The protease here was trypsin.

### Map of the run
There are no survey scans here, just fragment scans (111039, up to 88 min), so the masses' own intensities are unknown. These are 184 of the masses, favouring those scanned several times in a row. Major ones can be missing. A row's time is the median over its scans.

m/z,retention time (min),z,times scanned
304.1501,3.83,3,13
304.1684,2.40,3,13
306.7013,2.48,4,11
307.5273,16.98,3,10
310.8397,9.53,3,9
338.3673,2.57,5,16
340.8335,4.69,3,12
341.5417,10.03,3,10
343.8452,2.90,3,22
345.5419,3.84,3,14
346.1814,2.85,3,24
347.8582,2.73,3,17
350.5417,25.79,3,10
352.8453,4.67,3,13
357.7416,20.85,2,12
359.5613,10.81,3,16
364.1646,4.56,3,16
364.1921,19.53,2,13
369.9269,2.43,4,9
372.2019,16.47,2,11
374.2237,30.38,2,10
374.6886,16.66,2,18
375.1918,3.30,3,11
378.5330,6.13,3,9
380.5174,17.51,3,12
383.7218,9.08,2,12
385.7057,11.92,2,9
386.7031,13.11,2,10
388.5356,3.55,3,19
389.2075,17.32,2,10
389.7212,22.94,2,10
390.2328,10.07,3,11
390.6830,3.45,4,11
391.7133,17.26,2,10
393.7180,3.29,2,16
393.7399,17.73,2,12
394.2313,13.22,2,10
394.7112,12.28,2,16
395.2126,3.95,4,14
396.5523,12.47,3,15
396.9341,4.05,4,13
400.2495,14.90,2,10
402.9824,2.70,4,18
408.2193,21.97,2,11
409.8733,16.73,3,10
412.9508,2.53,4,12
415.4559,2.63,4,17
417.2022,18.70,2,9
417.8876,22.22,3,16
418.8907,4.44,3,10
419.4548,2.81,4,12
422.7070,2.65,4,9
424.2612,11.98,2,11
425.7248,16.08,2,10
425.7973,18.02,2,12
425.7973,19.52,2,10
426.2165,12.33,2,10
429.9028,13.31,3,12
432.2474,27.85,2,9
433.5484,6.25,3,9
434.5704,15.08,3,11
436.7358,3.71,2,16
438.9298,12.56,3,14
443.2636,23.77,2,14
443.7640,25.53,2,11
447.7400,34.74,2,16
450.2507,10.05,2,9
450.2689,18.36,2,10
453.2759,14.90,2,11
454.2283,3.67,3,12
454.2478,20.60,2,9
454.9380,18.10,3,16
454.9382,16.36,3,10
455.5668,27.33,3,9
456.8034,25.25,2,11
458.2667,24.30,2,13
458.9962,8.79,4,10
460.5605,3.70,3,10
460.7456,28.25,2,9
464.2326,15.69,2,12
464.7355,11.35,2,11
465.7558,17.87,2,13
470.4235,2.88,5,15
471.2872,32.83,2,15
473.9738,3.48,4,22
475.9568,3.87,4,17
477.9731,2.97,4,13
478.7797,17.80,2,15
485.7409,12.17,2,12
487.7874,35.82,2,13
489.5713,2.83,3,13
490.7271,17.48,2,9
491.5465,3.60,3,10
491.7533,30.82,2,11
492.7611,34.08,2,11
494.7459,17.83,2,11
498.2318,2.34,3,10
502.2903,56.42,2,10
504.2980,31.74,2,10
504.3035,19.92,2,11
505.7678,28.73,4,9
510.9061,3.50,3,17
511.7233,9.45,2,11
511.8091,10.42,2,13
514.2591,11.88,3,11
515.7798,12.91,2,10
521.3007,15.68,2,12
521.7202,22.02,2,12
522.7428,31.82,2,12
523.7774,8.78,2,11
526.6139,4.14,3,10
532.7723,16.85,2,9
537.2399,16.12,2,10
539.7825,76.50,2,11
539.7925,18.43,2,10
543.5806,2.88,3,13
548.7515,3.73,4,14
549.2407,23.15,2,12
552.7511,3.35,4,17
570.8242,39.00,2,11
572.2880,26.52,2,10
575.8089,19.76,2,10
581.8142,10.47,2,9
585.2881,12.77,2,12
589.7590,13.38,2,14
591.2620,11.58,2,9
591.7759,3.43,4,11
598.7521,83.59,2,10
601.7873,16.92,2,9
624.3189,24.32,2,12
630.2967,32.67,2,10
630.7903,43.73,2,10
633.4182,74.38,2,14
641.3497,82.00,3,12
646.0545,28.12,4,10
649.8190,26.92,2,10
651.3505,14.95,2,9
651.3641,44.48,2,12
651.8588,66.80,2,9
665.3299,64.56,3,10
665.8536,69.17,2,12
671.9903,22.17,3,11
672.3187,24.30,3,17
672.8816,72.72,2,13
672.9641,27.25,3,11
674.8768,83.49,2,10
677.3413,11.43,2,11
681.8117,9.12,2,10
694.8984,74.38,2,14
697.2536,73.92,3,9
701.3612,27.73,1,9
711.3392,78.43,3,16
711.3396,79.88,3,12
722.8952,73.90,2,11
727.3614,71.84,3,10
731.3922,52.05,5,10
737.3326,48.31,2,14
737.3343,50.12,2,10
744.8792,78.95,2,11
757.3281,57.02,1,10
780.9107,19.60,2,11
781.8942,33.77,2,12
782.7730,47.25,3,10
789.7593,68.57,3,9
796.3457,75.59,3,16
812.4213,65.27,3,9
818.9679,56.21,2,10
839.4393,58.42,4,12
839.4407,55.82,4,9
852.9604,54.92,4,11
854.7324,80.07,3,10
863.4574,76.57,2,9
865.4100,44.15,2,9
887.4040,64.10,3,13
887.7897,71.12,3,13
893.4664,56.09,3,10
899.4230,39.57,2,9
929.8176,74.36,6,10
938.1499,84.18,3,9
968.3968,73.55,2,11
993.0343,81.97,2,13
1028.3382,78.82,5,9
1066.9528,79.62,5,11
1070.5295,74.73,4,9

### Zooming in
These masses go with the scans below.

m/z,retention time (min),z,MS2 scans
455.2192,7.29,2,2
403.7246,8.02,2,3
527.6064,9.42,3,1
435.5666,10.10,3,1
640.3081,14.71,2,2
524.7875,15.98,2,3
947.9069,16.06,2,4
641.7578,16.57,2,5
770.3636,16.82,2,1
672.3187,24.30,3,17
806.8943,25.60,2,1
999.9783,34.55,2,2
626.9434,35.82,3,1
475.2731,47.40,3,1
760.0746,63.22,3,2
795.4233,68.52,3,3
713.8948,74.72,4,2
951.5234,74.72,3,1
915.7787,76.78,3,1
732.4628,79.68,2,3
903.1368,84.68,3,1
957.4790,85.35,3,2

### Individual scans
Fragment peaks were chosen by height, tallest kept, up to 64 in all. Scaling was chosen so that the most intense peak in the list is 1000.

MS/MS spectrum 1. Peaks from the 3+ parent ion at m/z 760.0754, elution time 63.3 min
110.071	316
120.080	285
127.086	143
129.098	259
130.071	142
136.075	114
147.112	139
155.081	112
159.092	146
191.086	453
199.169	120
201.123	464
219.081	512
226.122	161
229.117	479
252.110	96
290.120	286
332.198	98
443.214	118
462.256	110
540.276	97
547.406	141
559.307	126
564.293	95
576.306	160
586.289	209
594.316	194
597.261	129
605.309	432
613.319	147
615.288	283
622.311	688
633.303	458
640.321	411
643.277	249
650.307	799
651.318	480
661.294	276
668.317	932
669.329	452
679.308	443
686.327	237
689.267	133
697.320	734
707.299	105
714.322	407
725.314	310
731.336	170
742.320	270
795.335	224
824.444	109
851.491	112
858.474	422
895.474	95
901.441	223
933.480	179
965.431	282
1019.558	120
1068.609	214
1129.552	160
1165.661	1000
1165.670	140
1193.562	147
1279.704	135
Ion assignments: 110.071: imm. H, 120.080: imm. F, 147.112: y1, 155.081: b2-CH4SO, 159.092: imm. W, 191.086: a2, 219.081: b2, 290.120: b3, 332.198: int(AFL), 462.256: y4, 858.474: y7, 1068.609: y9, 1165.661: y10, 1279.704: y11
Possible sequences:
#1 M(ox)AAFLALQHNPPLPIWSLDK [90%]

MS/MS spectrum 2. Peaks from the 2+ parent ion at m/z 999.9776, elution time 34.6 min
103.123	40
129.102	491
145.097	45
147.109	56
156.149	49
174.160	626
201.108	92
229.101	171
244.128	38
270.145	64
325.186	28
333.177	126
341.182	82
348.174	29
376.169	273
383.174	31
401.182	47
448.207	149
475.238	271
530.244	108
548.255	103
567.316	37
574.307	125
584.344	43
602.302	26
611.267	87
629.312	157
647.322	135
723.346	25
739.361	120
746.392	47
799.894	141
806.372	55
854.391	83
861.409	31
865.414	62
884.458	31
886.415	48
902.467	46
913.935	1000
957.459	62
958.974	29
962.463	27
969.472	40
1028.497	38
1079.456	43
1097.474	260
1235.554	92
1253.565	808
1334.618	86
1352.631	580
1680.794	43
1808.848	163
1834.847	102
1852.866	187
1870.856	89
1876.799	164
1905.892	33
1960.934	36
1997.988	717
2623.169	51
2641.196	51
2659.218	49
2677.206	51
Ion assignments: 129.102: y1-H2O, 145.097: a2, 201.108: int(PM-CO), 229.101: int(PM), 244.128: int(DK), 270.145: b3, 333.177: y3, 376.169: int(PMF), 383.174: b4-H2O, 401.182: b4, 448.207: y4, 475.238: int(PMFV), 530.244: b5-H2O, 548.255: b5, 574.307: int(PMFVV), 611.267: y5, 629.312: b6-H2O, 647.322: b6, 739.361: y6, 746.392: b7, 799.894: y14 2+, 854.391: y7, 865.414: y15 2+, 913.935: y16 2+, 1079.456: y9-H2O, 1097.474: y9, 1235.554: y11-H2O, 1253.565: y11, 1334.618: y12-H2O, 1352.631: y12, 1808.848: y16-H2O, 1834.847: b17-H2O
Possible sequences:
#1 TAPMFVVGVNEDKYN(deam)GEK [99%]

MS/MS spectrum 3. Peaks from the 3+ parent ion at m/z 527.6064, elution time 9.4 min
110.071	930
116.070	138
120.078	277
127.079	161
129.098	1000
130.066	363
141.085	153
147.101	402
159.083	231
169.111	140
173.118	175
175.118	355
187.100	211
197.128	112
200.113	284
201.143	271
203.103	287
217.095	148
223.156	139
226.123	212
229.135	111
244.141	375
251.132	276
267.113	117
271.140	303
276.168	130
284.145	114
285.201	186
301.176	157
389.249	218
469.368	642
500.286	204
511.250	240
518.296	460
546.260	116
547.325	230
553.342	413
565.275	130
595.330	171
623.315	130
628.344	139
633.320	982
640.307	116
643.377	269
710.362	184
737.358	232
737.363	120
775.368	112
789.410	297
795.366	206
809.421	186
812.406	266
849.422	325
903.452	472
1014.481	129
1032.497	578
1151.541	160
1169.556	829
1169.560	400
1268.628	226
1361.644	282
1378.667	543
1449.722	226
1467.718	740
Ion assignments: 110.071: imm. H, 175.118: y1, 271.140: int(NGV), 276.168: y2, 389.249: y3, 500.286: y4-H2O, 518.296: y4, 633.320: y5, 775.368: b7-NH3, 789.410: y7, 849.422: b8, 903.452: y8, 1014.481: y9-H2O, 1032.497: y9, 1151.541: y10-H2O, 1169.556: y10, 1268.628: y11, 1378.667: y12-H2O, 1449.722: y13-H2O, 1467.718: y13
Possible sequences:
#1 LAQVHENGVDEITR [99%]

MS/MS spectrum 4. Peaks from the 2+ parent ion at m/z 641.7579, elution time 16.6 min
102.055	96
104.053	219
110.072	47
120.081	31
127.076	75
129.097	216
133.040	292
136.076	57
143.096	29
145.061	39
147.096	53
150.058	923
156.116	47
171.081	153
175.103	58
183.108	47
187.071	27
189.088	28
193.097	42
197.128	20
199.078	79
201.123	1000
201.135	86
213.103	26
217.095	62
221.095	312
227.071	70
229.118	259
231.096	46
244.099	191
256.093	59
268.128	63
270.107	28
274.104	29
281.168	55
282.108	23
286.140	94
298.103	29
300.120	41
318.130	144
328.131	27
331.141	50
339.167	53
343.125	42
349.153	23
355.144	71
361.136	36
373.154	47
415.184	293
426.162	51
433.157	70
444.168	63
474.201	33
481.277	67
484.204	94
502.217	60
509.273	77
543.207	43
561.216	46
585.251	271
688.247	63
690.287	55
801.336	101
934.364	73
Ion assignments: 102.055: imm. E, 104.053: imm. M, 145.061: int(GS), 150.058: y1, 189.088: int(ST), 201.123: a2, 221.095: y2, 229.118: b2, 231.096: int(TE), 256.093: int(GSE-H2O), 268.128: b3-H2O, 274.104: int(GSE), 286.140: b3, 300.120: int(EST-H2O), 318.130: int(EST), 331.141: y3-H2O, 349.153: y3, 361.136: int(GSES), 433.157: int(STED), 484.204: b5-H2O, 502.217: b5, 690.287: b7, 934.364: b9
Possible sequences:
#1 DIGSESTEDQAM [98%]

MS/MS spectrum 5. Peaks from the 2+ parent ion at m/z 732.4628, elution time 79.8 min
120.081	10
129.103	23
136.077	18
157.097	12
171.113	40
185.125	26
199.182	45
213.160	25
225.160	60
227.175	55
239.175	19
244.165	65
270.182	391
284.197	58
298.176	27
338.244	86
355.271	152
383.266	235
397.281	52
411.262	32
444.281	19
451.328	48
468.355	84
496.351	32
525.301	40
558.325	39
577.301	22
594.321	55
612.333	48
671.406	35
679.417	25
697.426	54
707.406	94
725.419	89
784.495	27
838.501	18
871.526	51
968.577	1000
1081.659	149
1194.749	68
Ion assignments: 129.103: y1-H2O, 157.097: int(GV), 171.113: b2, 199.182: int(LL-CO), 213.160: int(VL), 227.175: int(LL), 244.165: y2, 270.182: b3, 298.176: int(LPS), 355.271: a4, 383.266: b4, 411.262: int(LLPS), 444.281: y4, 468.355: a5, 496.351: b5, 525.301: int(PSLLN), 558.325: y5, 612.333: int(PSLLNS), 671.406: y6, 784.495: y7, 871.526: y8, 968.577: y9, 1081.659: y10, 1194.749: y11
Possible sequences:
#1 LGVLLPSLLNSLPK [99%]

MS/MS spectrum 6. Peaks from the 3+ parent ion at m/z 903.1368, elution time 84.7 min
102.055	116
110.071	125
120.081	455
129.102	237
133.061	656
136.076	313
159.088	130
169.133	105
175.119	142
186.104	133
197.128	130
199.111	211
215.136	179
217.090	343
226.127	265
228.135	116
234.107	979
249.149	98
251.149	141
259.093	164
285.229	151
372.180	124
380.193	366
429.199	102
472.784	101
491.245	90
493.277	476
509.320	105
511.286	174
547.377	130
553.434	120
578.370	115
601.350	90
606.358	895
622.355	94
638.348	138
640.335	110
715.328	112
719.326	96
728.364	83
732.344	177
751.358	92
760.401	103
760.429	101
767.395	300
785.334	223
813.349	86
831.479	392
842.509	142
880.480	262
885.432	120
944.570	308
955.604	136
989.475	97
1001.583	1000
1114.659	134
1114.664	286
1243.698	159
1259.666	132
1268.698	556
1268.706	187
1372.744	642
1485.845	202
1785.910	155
Ion assignments: 102.055: imm. E, 110.071: imm. H, 120.081: imm. F, 133.061: y1, 228.135: int(NL), 234.107: y2, 251.149: b2, 259.093: int(EE), 380.193: b3, 429.199: int(GIEE), 472.784: b8 2+, 491.245: y5, 493.277: b4, 578.370: a5, 606.358: b5, 622.355: b11 2+, 638.348: int(PQLGIE), 831.479: b7, 885.432: y9-H2O, 944.570: b8, 1001.583: b9, 1114.664: b10, 1243.698: b11, 1372.744: b12, 1485.845: b13
Possible sequences:
#1 LHEILPQLGIEEIFGDNANLSGITN [99%]

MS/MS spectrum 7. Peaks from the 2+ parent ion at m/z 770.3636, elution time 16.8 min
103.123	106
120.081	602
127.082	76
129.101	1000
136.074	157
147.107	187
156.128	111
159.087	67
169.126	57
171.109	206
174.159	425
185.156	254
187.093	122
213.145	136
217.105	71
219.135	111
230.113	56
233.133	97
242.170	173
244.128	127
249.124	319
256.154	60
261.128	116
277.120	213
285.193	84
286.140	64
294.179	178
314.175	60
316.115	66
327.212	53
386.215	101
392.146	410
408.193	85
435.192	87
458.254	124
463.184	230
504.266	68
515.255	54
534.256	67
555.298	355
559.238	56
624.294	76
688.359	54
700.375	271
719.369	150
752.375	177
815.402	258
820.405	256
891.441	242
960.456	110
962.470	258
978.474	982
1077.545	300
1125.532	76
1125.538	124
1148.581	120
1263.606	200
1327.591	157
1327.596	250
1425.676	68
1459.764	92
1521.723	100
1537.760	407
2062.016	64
Ion assignments: 120.081: imm. F, 129.101: y1-H2O, 249.124: a2, 277.120: b2, 286.140: int(DAV), 316.115: int(EDA), 392.146: b3, 463.184: b4, 504.266: y4, 820.405: y7, 891.441: y8, 960.456: y9-H2O, 978.474: y9, 1077.545: y10, 1148.581: y11, 1263.606: y12
Possible sequences:
#1 FEDAVSATSQDEIK [99%]

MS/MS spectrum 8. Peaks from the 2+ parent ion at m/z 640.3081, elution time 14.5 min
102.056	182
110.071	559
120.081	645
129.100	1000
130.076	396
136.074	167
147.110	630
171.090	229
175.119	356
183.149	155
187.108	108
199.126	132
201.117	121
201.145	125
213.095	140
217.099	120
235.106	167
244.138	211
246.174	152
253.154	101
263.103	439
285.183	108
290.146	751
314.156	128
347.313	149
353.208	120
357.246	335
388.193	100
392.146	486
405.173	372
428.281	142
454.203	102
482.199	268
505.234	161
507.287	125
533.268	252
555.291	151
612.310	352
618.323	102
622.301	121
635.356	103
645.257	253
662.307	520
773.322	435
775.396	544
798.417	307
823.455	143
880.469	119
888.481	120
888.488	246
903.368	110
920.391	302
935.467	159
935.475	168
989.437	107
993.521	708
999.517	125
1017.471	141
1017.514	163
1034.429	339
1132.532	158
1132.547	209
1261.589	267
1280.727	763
Ion assignments: 102.056: a1, 110.071: imm. H, 120.081: imm. F, 136.074: imm. Y, 147.110: y1, 454.203: a4, 482.199: b4, 507.287: y4, 618.323: y5-NH3, 635.356: y5, 645.257: b5, 773.322: b6, 798.417: y6, 903.368: b7-NH3, 920.391: b7, 935.475: y7, 1034.429: b8, 1132.547: y9-H2O
Possible sequences:
#1 (ac)-STNHYQFNVK [99%]

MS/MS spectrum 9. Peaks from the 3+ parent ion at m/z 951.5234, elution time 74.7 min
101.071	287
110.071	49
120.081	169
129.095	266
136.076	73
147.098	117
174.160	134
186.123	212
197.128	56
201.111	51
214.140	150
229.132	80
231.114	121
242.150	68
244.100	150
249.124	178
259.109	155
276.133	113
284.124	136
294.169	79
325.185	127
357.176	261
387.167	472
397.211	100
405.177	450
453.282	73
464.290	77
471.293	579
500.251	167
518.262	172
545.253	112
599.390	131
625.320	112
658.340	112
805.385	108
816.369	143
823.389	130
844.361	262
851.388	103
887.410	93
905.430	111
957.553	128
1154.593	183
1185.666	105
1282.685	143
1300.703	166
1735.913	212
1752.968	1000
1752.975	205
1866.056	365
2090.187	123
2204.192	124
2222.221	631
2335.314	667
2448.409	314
Ion assignments: 101.071: imm. Q, 120.081: imm. F, 197.128: int(PV), 242.150: int(QI), 249.124: a2, 259.109: b2-H2O, 276.133: int(FQ), 325.185: int(LPN), 357.176: int(IDQ), 387.167: b3-H2O, 405.177: b3, 453.282: y4-H2O, 471.293: y4, 500.251: b4-H2O, 518.262: b4, 599.390: y5, 957.553: y8, 1185.666: y10, 1282.685: y11-H2O, 1300.703: y11, 1752.968: y15, 1866.056: y16, 2090.187: y18-NH3, 2204.192: y19-H2O, 2222.221: y19, 2335.314: y20, 2448.409: y21
Possible sequences:
#1 EFQIIDQLLPNLKDEVMNIKPVQK [90%]

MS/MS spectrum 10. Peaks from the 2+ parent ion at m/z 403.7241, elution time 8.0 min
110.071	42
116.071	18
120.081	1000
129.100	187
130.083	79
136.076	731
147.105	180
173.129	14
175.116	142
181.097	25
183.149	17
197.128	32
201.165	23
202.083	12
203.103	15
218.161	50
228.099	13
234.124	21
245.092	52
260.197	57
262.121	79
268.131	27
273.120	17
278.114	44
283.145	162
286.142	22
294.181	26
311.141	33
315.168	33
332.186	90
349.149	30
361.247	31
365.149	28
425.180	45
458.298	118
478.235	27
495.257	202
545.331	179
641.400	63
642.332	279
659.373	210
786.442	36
Ion assignments: 120.081: imm. F, 202.083: int(NS), 234.124: a2, 245.092: b2-NH3, 260.197: y2, 262.121: b2, 268.131: int(SPT-H2O), 286.142: int(SPT), 349.149: b3, 361.247: y3, 458.298: y4, 545.331: y5, 642.332: b6-H2O, 659.373: y6
Possible sequences:
#1 FNSPTIK [99%]

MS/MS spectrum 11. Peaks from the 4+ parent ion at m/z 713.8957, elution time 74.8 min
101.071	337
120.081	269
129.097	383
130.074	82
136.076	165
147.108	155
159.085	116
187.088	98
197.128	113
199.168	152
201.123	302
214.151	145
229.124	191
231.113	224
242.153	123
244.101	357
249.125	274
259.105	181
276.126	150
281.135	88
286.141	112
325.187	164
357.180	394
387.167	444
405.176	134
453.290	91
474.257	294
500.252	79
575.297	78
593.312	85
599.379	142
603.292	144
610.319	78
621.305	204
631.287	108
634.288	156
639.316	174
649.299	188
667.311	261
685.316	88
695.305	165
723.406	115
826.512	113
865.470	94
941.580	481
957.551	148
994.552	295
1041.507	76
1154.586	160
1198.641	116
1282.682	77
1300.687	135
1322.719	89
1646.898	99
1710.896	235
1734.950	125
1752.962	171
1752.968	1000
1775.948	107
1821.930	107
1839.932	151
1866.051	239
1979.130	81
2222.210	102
Same neutral mass as scan 9, in a different charge state and at about the same time. Shared peaks include scan 9's b3, y5, y8, y11, y15, y16 and y19.
Ion assignments: 101.071: imm. Q, 120.081: imm. F, 249.125: a2, 259.105: b2-H2O, 325.187: int(LPN), 387.167: b3-H2O, 405.176: b3, 500.252: b4-H2O, 599.379: y5, 826.512: y7, 957.551: y8, 1282.682: y11-H2O, 1300.687: y11, 1734.950: y15-H2O, 1752.968: y15, 1866.051: y16, 1979.130: y17, 2222.210: y19
Possible sequences:
#1 EFQIIDQLLPNLKDEVMNIKPVQK [90%]
Another precursor seems to contribute: ADLEM(ox)QIESLKEELAYLK (3+), giving 865.470: y7, 1322.719: y11, 1710.896: y14, 1839.932: y15

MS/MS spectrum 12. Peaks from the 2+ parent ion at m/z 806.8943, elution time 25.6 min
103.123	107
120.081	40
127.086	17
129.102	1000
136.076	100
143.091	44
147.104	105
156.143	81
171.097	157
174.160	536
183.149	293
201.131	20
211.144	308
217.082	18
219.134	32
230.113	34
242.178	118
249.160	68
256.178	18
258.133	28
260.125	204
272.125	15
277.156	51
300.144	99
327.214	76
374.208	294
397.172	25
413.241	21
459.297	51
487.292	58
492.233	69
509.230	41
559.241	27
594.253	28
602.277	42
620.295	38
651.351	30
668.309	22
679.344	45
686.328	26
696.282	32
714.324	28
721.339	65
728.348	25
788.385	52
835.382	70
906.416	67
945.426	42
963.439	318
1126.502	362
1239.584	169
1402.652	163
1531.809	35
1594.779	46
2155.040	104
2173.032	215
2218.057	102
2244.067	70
Ion assignments: 129.102: y1-H2O, 136.076: imm. Y, 183.149: a2, 211.144: b2, 374.208: b3, 459.297: a4, 487.292: b4, 492.233: y4, 602.277: y5-H2O, 620.295: y5, 721.339: y6, 835.382: y7, 906.416: y8, 945.426: y9-H2O, 963.439: y9, 1126.502: y10, 1239.584: y11, 1402.652: y12
Possible sequences:
#1 PLYLYGANTQSEEK [99%]

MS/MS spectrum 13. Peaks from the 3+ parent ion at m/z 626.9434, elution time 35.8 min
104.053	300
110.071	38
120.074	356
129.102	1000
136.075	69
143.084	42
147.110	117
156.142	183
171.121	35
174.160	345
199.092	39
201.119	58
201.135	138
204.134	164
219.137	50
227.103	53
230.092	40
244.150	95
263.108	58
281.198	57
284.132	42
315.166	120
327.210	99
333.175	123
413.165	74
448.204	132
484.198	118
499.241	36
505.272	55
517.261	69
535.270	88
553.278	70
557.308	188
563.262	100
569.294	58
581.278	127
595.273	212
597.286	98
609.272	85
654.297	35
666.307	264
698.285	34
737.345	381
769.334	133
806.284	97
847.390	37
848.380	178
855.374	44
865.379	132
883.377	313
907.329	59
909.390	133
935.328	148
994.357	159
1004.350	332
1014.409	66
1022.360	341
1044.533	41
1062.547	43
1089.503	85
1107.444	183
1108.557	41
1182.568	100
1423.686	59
Ion assignments: 104.053: imm. M, 129.102: y1-H2O, 147.110: y1, 204.134: y2, 315.166: y3-H2O, 333.175: y3, 413.165: int(PEGE), 448.204: y4, 484.198: b5, 569.294: a6, 595.273: y5, 597.286: b6, 654.297: b7, 666.307: y6, 737.345: y7, 769.334: b8, 847.390: y8-H2O, 848.380: y8-NH3, 865.379: b9-H2O, 883.377: b9, 1014.409: b10
Possible sequences:
#1 APEGELGDNMQAAFDEGK [99%]

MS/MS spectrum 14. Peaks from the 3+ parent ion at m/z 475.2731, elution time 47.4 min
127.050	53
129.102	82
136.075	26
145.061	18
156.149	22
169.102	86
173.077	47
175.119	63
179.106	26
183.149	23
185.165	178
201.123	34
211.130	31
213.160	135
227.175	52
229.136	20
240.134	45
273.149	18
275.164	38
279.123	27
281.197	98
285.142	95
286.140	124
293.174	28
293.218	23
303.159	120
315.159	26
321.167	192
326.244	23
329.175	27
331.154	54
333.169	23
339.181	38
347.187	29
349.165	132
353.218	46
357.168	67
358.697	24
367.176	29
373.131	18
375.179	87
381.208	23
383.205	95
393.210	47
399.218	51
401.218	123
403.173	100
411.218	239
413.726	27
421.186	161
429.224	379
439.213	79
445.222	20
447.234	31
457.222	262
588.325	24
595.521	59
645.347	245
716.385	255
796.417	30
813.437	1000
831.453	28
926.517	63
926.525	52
Ion assignments: 136.075: imm. Y, 145.061: a2, 175.119: y1, 286.140: b3, 326.244: int(LLV), 358.697: y6 2+, 588.325: y4, 645.347: y5, 716.385: y6, 796.417: y7-NH3, 813.437: y7, 926.517: y8
Possible sequences:
#1 GDLLVLPAGIYHR [99%]

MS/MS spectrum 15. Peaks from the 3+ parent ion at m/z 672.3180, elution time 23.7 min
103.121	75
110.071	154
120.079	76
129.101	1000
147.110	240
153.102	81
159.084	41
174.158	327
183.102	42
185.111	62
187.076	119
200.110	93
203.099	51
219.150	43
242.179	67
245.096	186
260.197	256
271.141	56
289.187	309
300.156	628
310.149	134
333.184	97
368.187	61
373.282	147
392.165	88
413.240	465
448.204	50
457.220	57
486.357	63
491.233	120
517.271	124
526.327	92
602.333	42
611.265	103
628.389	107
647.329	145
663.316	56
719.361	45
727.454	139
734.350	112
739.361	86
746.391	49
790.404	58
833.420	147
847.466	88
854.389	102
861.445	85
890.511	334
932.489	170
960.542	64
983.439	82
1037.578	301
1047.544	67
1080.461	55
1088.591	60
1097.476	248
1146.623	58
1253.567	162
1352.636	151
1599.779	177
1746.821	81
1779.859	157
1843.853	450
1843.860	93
Relative to scan 2, the neutral mass is about 15.99 Da heavier. The peaks in common include scan 2's y4, y5, y6, y7, y9, y11 and y12. Shifted by that mass: scan 2's b6 to 663.316.
Ion assignments: 120.079: imm. F, 129.101: y1-H2O, 147.110: y1, 448.204: y4, 611.265: y5, 663.316: b6, 739.361: y6, 854.389: y7, 983.439: y8, 1097.476: y9, 1253.567: y11, 1352.636: y12
Possible sequences:
#1 TAPM(ox)FVVGVNEDKYN(deam)GEK [75%]
#2 TAP(ox)MFVVGVNEDKYN(deam)GEK [15%]
The site of the modification is ambiguous.

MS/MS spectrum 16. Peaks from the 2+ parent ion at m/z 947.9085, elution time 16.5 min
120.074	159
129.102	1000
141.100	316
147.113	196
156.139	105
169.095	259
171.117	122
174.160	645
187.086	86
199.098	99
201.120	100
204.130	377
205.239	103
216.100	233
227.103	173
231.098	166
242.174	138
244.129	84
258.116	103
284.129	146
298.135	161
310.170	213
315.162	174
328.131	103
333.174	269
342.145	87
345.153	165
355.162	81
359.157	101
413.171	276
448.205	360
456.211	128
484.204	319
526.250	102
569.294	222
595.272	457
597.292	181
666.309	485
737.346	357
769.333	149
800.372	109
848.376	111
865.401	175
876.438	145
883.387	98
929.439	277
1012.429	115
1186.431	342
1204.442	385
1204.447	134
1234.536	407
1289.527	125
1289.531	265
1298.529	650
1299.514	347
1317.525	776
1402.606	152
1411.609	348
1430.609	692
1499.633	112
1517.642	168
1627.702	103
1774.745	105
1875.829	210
Relative to scan 13, this peptide measures about 15.99 Da heavier. Recurring here: scan 13's b8, b9, y1, y3, y4, y5, y6 and y7.
Ion assignments: 129.102: y1-H2O, 141.100: a2, 147.113: y1, 169.095: b2, 298.135: b3, 315.162: y3-H2O, 333.174: y3, 355.162: b4, 448.205: y4, 456.211: a5, 484.204: b5, 526.250: int(PEGEL), 569.294: a6, 595.272: y5, 597.292: b6, 666.309: y6, 737.346: y7, 769.333: b8, 848.376: y8-NH3, 865.401: y8, 883.387: b9, 1012.429: y9, 1234.536: y12-CH4SO, 1298.529: y12, 1411.609: y13, 1430.609: b14-NH3
Possible sequences:
#1 APEGELGDNM(ox)QAAFDEGK [99%]

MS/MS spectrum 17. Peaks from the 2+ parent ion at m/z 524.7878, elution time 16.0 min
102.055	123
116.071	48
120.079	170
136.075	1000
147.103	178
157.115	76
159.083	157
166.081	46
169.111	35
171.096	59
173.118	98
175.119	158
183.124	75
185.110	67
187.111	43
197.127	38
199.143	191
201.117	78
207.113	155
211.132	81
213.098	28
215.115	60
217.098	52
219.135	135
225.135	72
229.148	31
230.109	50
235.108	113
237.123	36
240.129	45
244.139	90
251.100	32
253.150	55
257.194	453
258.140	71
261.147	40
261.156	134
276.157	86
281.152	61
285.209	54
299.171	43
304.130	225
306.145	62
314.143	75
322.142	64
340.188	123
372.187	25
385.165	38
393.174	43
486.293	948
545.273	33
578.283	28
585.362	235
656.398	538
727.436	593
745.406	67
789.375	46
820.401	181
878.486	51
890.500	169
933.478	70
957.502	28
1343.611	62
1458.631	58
Ion assignments: 102.055: imm. E, 136.075: imm. Y, 197.127: int(VP), 207.113: int(YA-CO), 235.108: int(YA), 276.157: y2, 304.130: b3-H2O, 306.145: int(YAA), 322.142: b3, 340.188: int(PLE), 393.174: b4, 486.293: y4, 545.273: b6-H2O, 585.362: y5, 656.398: y6, 727.436: y7, 890.500: y8
Possible sequences:
#1 GTYAAVPLEK [99%]

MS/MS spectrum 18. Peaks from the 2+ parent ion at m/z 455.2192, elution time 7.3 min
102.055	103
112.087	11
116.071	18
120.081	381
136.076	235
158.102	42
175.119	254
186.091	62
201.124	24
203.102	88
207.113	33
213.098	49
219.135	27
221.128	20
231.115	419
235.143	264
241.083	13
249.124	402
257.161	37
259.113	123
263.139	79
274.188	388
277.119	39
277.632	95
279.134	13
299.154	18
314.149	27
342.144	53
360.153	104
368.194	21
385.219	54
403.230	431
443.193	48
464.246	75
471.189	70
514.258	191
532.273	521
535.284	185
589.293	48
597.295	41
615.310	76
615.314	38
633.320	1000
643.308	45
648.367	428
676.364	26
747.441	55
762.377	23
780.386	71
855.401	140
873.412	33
Ion assignments: 102.055: a1, 112.087: imm. R-NH3, 120.081: imm. F, 175.119: y1, 249.124: a2, 257.161: y2-NH3, 274.188: y2, 277.119: b2, 360.153: b3-H2O, 385.219: y3-H2O, 403.230: y3, 514.258: y4-H2O, 532.273: y4, 615.310: y5-H2O, 633.320: y5, 762.377: y6-H2O, 780.386: y6
Possible sequences:
#1 EFTEEVR [99%]

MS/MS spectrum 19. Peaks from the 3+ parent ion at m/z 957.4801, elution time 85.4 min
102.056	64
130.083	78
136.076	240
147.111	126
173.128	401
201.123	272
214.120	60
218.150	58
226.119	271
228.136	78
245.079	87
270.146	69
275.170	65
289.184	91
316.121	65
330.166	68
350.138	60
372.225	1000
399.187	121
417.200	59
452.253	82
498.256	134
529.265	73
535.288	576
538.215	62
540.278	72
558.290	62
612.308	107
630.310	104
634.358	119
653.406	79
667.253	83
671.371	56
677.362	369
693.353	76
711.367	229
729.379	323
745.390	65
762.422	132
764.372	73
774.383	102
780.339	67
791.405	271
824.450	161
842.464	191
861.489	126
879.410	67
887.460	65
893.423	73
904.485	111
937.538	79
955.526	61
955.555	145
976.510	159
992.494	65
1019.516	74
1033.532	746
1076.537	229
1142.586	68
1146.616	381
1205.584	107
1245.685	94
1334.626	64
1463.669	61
Ion assignments: 102.056: imm. E, 136.076: imm. Y, 147.111: y1, 173.128: a2, 201.123: b2, 218.150: y2, 270.146: b3-H2O, 289.184: y3, 452.253: y4, 540.278: b6-H2O, 558.290: b6, 671.371: b7, 677.362: y6, 774.383: y7-NH3, 791.405: y7, 887.460: b9-H2O, 904.485: y8, 1019.516: y9, 1076.537: y10, 1205.584: y11, 1334.626: y12, 1463.669: y13
Possible sequences:
#1 SLSAQALSFVSSLIEEEGDINPQYAAK picked at isotope +3 [99%]

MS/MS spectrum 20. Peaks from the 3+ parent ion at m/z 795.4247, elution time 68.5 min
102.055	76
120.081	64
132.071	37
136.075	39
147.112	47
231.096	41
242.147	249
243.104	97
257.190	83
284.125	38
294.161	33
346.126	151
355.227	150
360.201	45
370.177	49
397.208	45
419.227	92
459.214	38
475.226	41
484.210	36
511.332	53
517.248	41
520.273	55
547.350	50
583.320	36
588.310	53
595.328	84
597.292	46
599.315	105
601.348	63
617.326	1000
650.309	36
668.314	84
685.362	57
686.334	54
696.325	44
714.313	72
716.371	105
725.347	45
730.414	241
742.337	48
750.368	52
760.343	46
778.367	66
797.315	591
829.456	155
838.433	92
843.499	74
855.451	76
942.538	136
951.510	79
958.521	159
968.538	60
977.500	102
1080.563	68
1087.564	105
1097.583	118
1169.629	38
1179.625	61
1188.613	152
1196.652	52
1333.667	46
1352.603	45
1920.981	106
Ion assignments: 102.055: imm. E, 147.112: y1, 231.096: int(TE), 242.147: b2, 346.126: int(TED), 355.227: b3, 419.227: y4, 520.273: y5, 599.315: y6-H2O, 617.326: y6, 730.414: y7, 838.433: b8-NH3, 843.499: y8, 855.451: b8, 951.510: b9-NH3, 958.521: y9, 968.538: b9, 1080.563: b10-NH3, 1087.564: y10, 1097.583: b10, 1179.625: b11-NH3, 1188.613: y11, 1196.652: b11
Possible sequences:
#1 LQLIDNTGLEVTEDLLPTGNTK [99%]

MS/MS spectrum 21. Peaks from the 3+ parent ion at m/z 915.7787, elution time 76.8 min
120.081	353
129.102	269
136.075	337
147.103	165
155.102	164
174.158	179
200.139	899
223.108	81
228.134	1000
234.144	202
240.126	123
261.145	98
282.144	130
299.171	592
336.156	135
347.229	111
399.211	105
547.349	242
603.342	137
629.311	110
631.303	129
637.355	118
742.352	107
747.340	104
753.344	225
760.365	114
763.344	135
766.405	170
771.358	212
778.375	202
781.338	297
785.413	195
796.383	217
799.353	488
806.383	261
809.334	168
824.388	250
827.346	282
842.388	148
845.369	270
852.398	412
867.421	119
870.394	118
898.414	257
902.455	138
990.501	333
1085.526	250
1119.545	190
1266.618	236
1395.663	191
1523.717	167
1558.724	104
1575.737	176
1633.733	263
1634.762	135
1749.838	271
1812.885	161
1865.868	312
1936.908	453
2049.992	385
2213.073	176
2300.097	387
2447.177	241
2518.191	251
Ion assignments: 120.081: imm. F, 129.102: y1-H2O, 136.075: imm. Y, 200.139: a2, 228.134: b2, 234.144: y2, 282.144: b3-NH3, 299.171: b3, 347.229: y3, 603.342: y6, 766.405: y7, 867.421: y15-NH3 2+, 990.501: y9, 1119.545: y10, 1266.618: y11, 1395.663: y12, 1523.717: y13, 1634.762: y14-NH3, 1865.868: y16, 1936.908: y17, 2049.992: y18, 2213.073: y19, 2300.097: y20, 2447.177: y21, 2518.191: y22
Possible sequences:
#1 NLAFSYLADVQQEFEHSYGAQLSK [99%]

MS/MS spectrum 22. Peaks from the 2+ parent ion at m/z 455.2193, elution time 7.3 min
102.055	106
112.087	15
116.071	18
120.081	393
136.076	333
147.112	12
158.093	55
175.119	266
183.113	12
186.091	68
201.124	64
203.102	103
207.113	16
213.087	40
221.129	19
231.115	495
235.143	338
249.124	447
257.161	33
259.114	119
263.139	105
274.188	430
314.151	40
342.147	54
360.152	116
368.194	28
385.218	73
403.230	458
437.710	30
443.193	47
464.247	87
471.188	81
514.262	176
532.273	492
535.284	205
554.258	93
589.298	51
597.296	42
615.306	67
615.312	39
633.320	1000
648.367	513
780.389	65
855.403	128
Same precursor as scan 18 and at about the same time. Recurring here: that scan's y1, y2, y3, y4, y5 and y6.
Ion assignments: 102.055: a1, 112.087: imm. R-NH3, 120.081: imm. F, 158.093: y1-NH3, 175.119: y1, 249.124: a2, 257.161: y2-NH3, 274.188: y2, 360.152: b3-H2O, 385.218: y3-H2O, 403.230: y3, 514.262: y4-H2O, 532.273: y4, 615.312: y5-H2O, 633.320: y5, 780.389: y6
Possible sequences:
#1 EFTEEVR [99%]

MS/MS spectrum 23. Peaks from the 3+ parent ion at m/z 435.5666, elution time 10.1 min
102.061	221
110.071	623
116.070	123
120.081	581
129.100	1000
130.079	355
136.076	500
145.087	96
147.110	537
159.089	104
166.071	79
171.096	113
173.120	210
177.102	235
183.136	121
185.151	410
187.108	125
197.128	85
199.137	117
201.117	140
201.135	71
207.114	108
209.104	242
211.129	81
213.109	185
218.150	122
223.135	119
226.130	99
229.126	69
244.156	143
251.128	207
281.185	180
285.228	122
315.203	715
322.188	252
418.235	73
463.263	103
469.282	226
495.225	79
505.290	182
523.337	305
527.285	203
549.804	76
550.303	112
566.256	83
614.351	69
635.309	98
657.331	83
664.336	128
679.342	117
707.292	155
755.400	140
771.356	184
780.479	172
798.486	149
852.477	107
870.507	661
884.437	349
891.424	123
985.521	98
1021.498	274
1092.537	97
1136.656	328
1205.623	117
Ion assignments: 110.071: imm. H, 147.110: y1, 211.129: b4 2+, 218.150: y2, 315.203: y3, 322.188: int(LAH), 527.285: y5, 771.356: y7, 884.437: y8, 1021.498: y9, 1092.537: y10, 1205.623: y11
Possible sequences:
#1 VLAHLDEPDPAK [99%]

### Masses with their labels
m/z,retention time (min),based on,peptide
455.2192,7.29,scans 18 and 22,EFTEEVR
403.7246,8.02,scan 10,FNSPTIK
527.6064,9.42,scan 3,LAQVHENGVDEITR
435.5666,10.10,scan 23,VLAHLDEPDPAK
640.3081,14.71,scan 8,(ac)-STNHYQFNVK
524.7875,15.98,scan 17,GTYAAVPLEK
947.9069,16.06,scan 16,APEGELGDNM(ox)QAAFDEGK
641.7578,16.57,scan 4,DIGSESTEDQAM
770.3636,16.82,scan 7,FEDAVSATSQDEIK
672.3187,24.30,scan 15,TAPM(ox)FVVGVNEDKYN(deam)GEK (site uncertain)
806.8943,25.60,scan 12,PLYLYGANTQSEEK
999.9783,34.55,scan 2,TAPMFVVGVNEDKYN(deam)GEK
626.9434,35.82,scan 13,APEGELGDNMQAAFDEGK
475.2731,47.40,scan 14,GDLLVLPAGIYHR
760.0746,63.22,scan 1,M(ox)AAFLALQHNPPLPIWSLDK
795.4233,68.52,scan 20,LQLIDNTGLEVTEDLLPTGNTK
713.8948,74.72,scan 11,EFQIIDQLLPNLKDEVMNIKPVQK
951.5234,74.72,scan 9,EFQIIDQLLPNLKDEVMNIKPVQK
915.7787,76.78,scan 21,NLAFSYLADVQQEFEHSYGAQLSK
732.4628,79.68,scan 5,LGVLLPSLLNSLPK
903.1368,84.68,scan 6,LHEILPQLGIEEIFGDNANLSGITN
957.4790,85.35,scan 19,SLSAQALSFVSSLIEEEGDINPQYAAK picked at isotope +3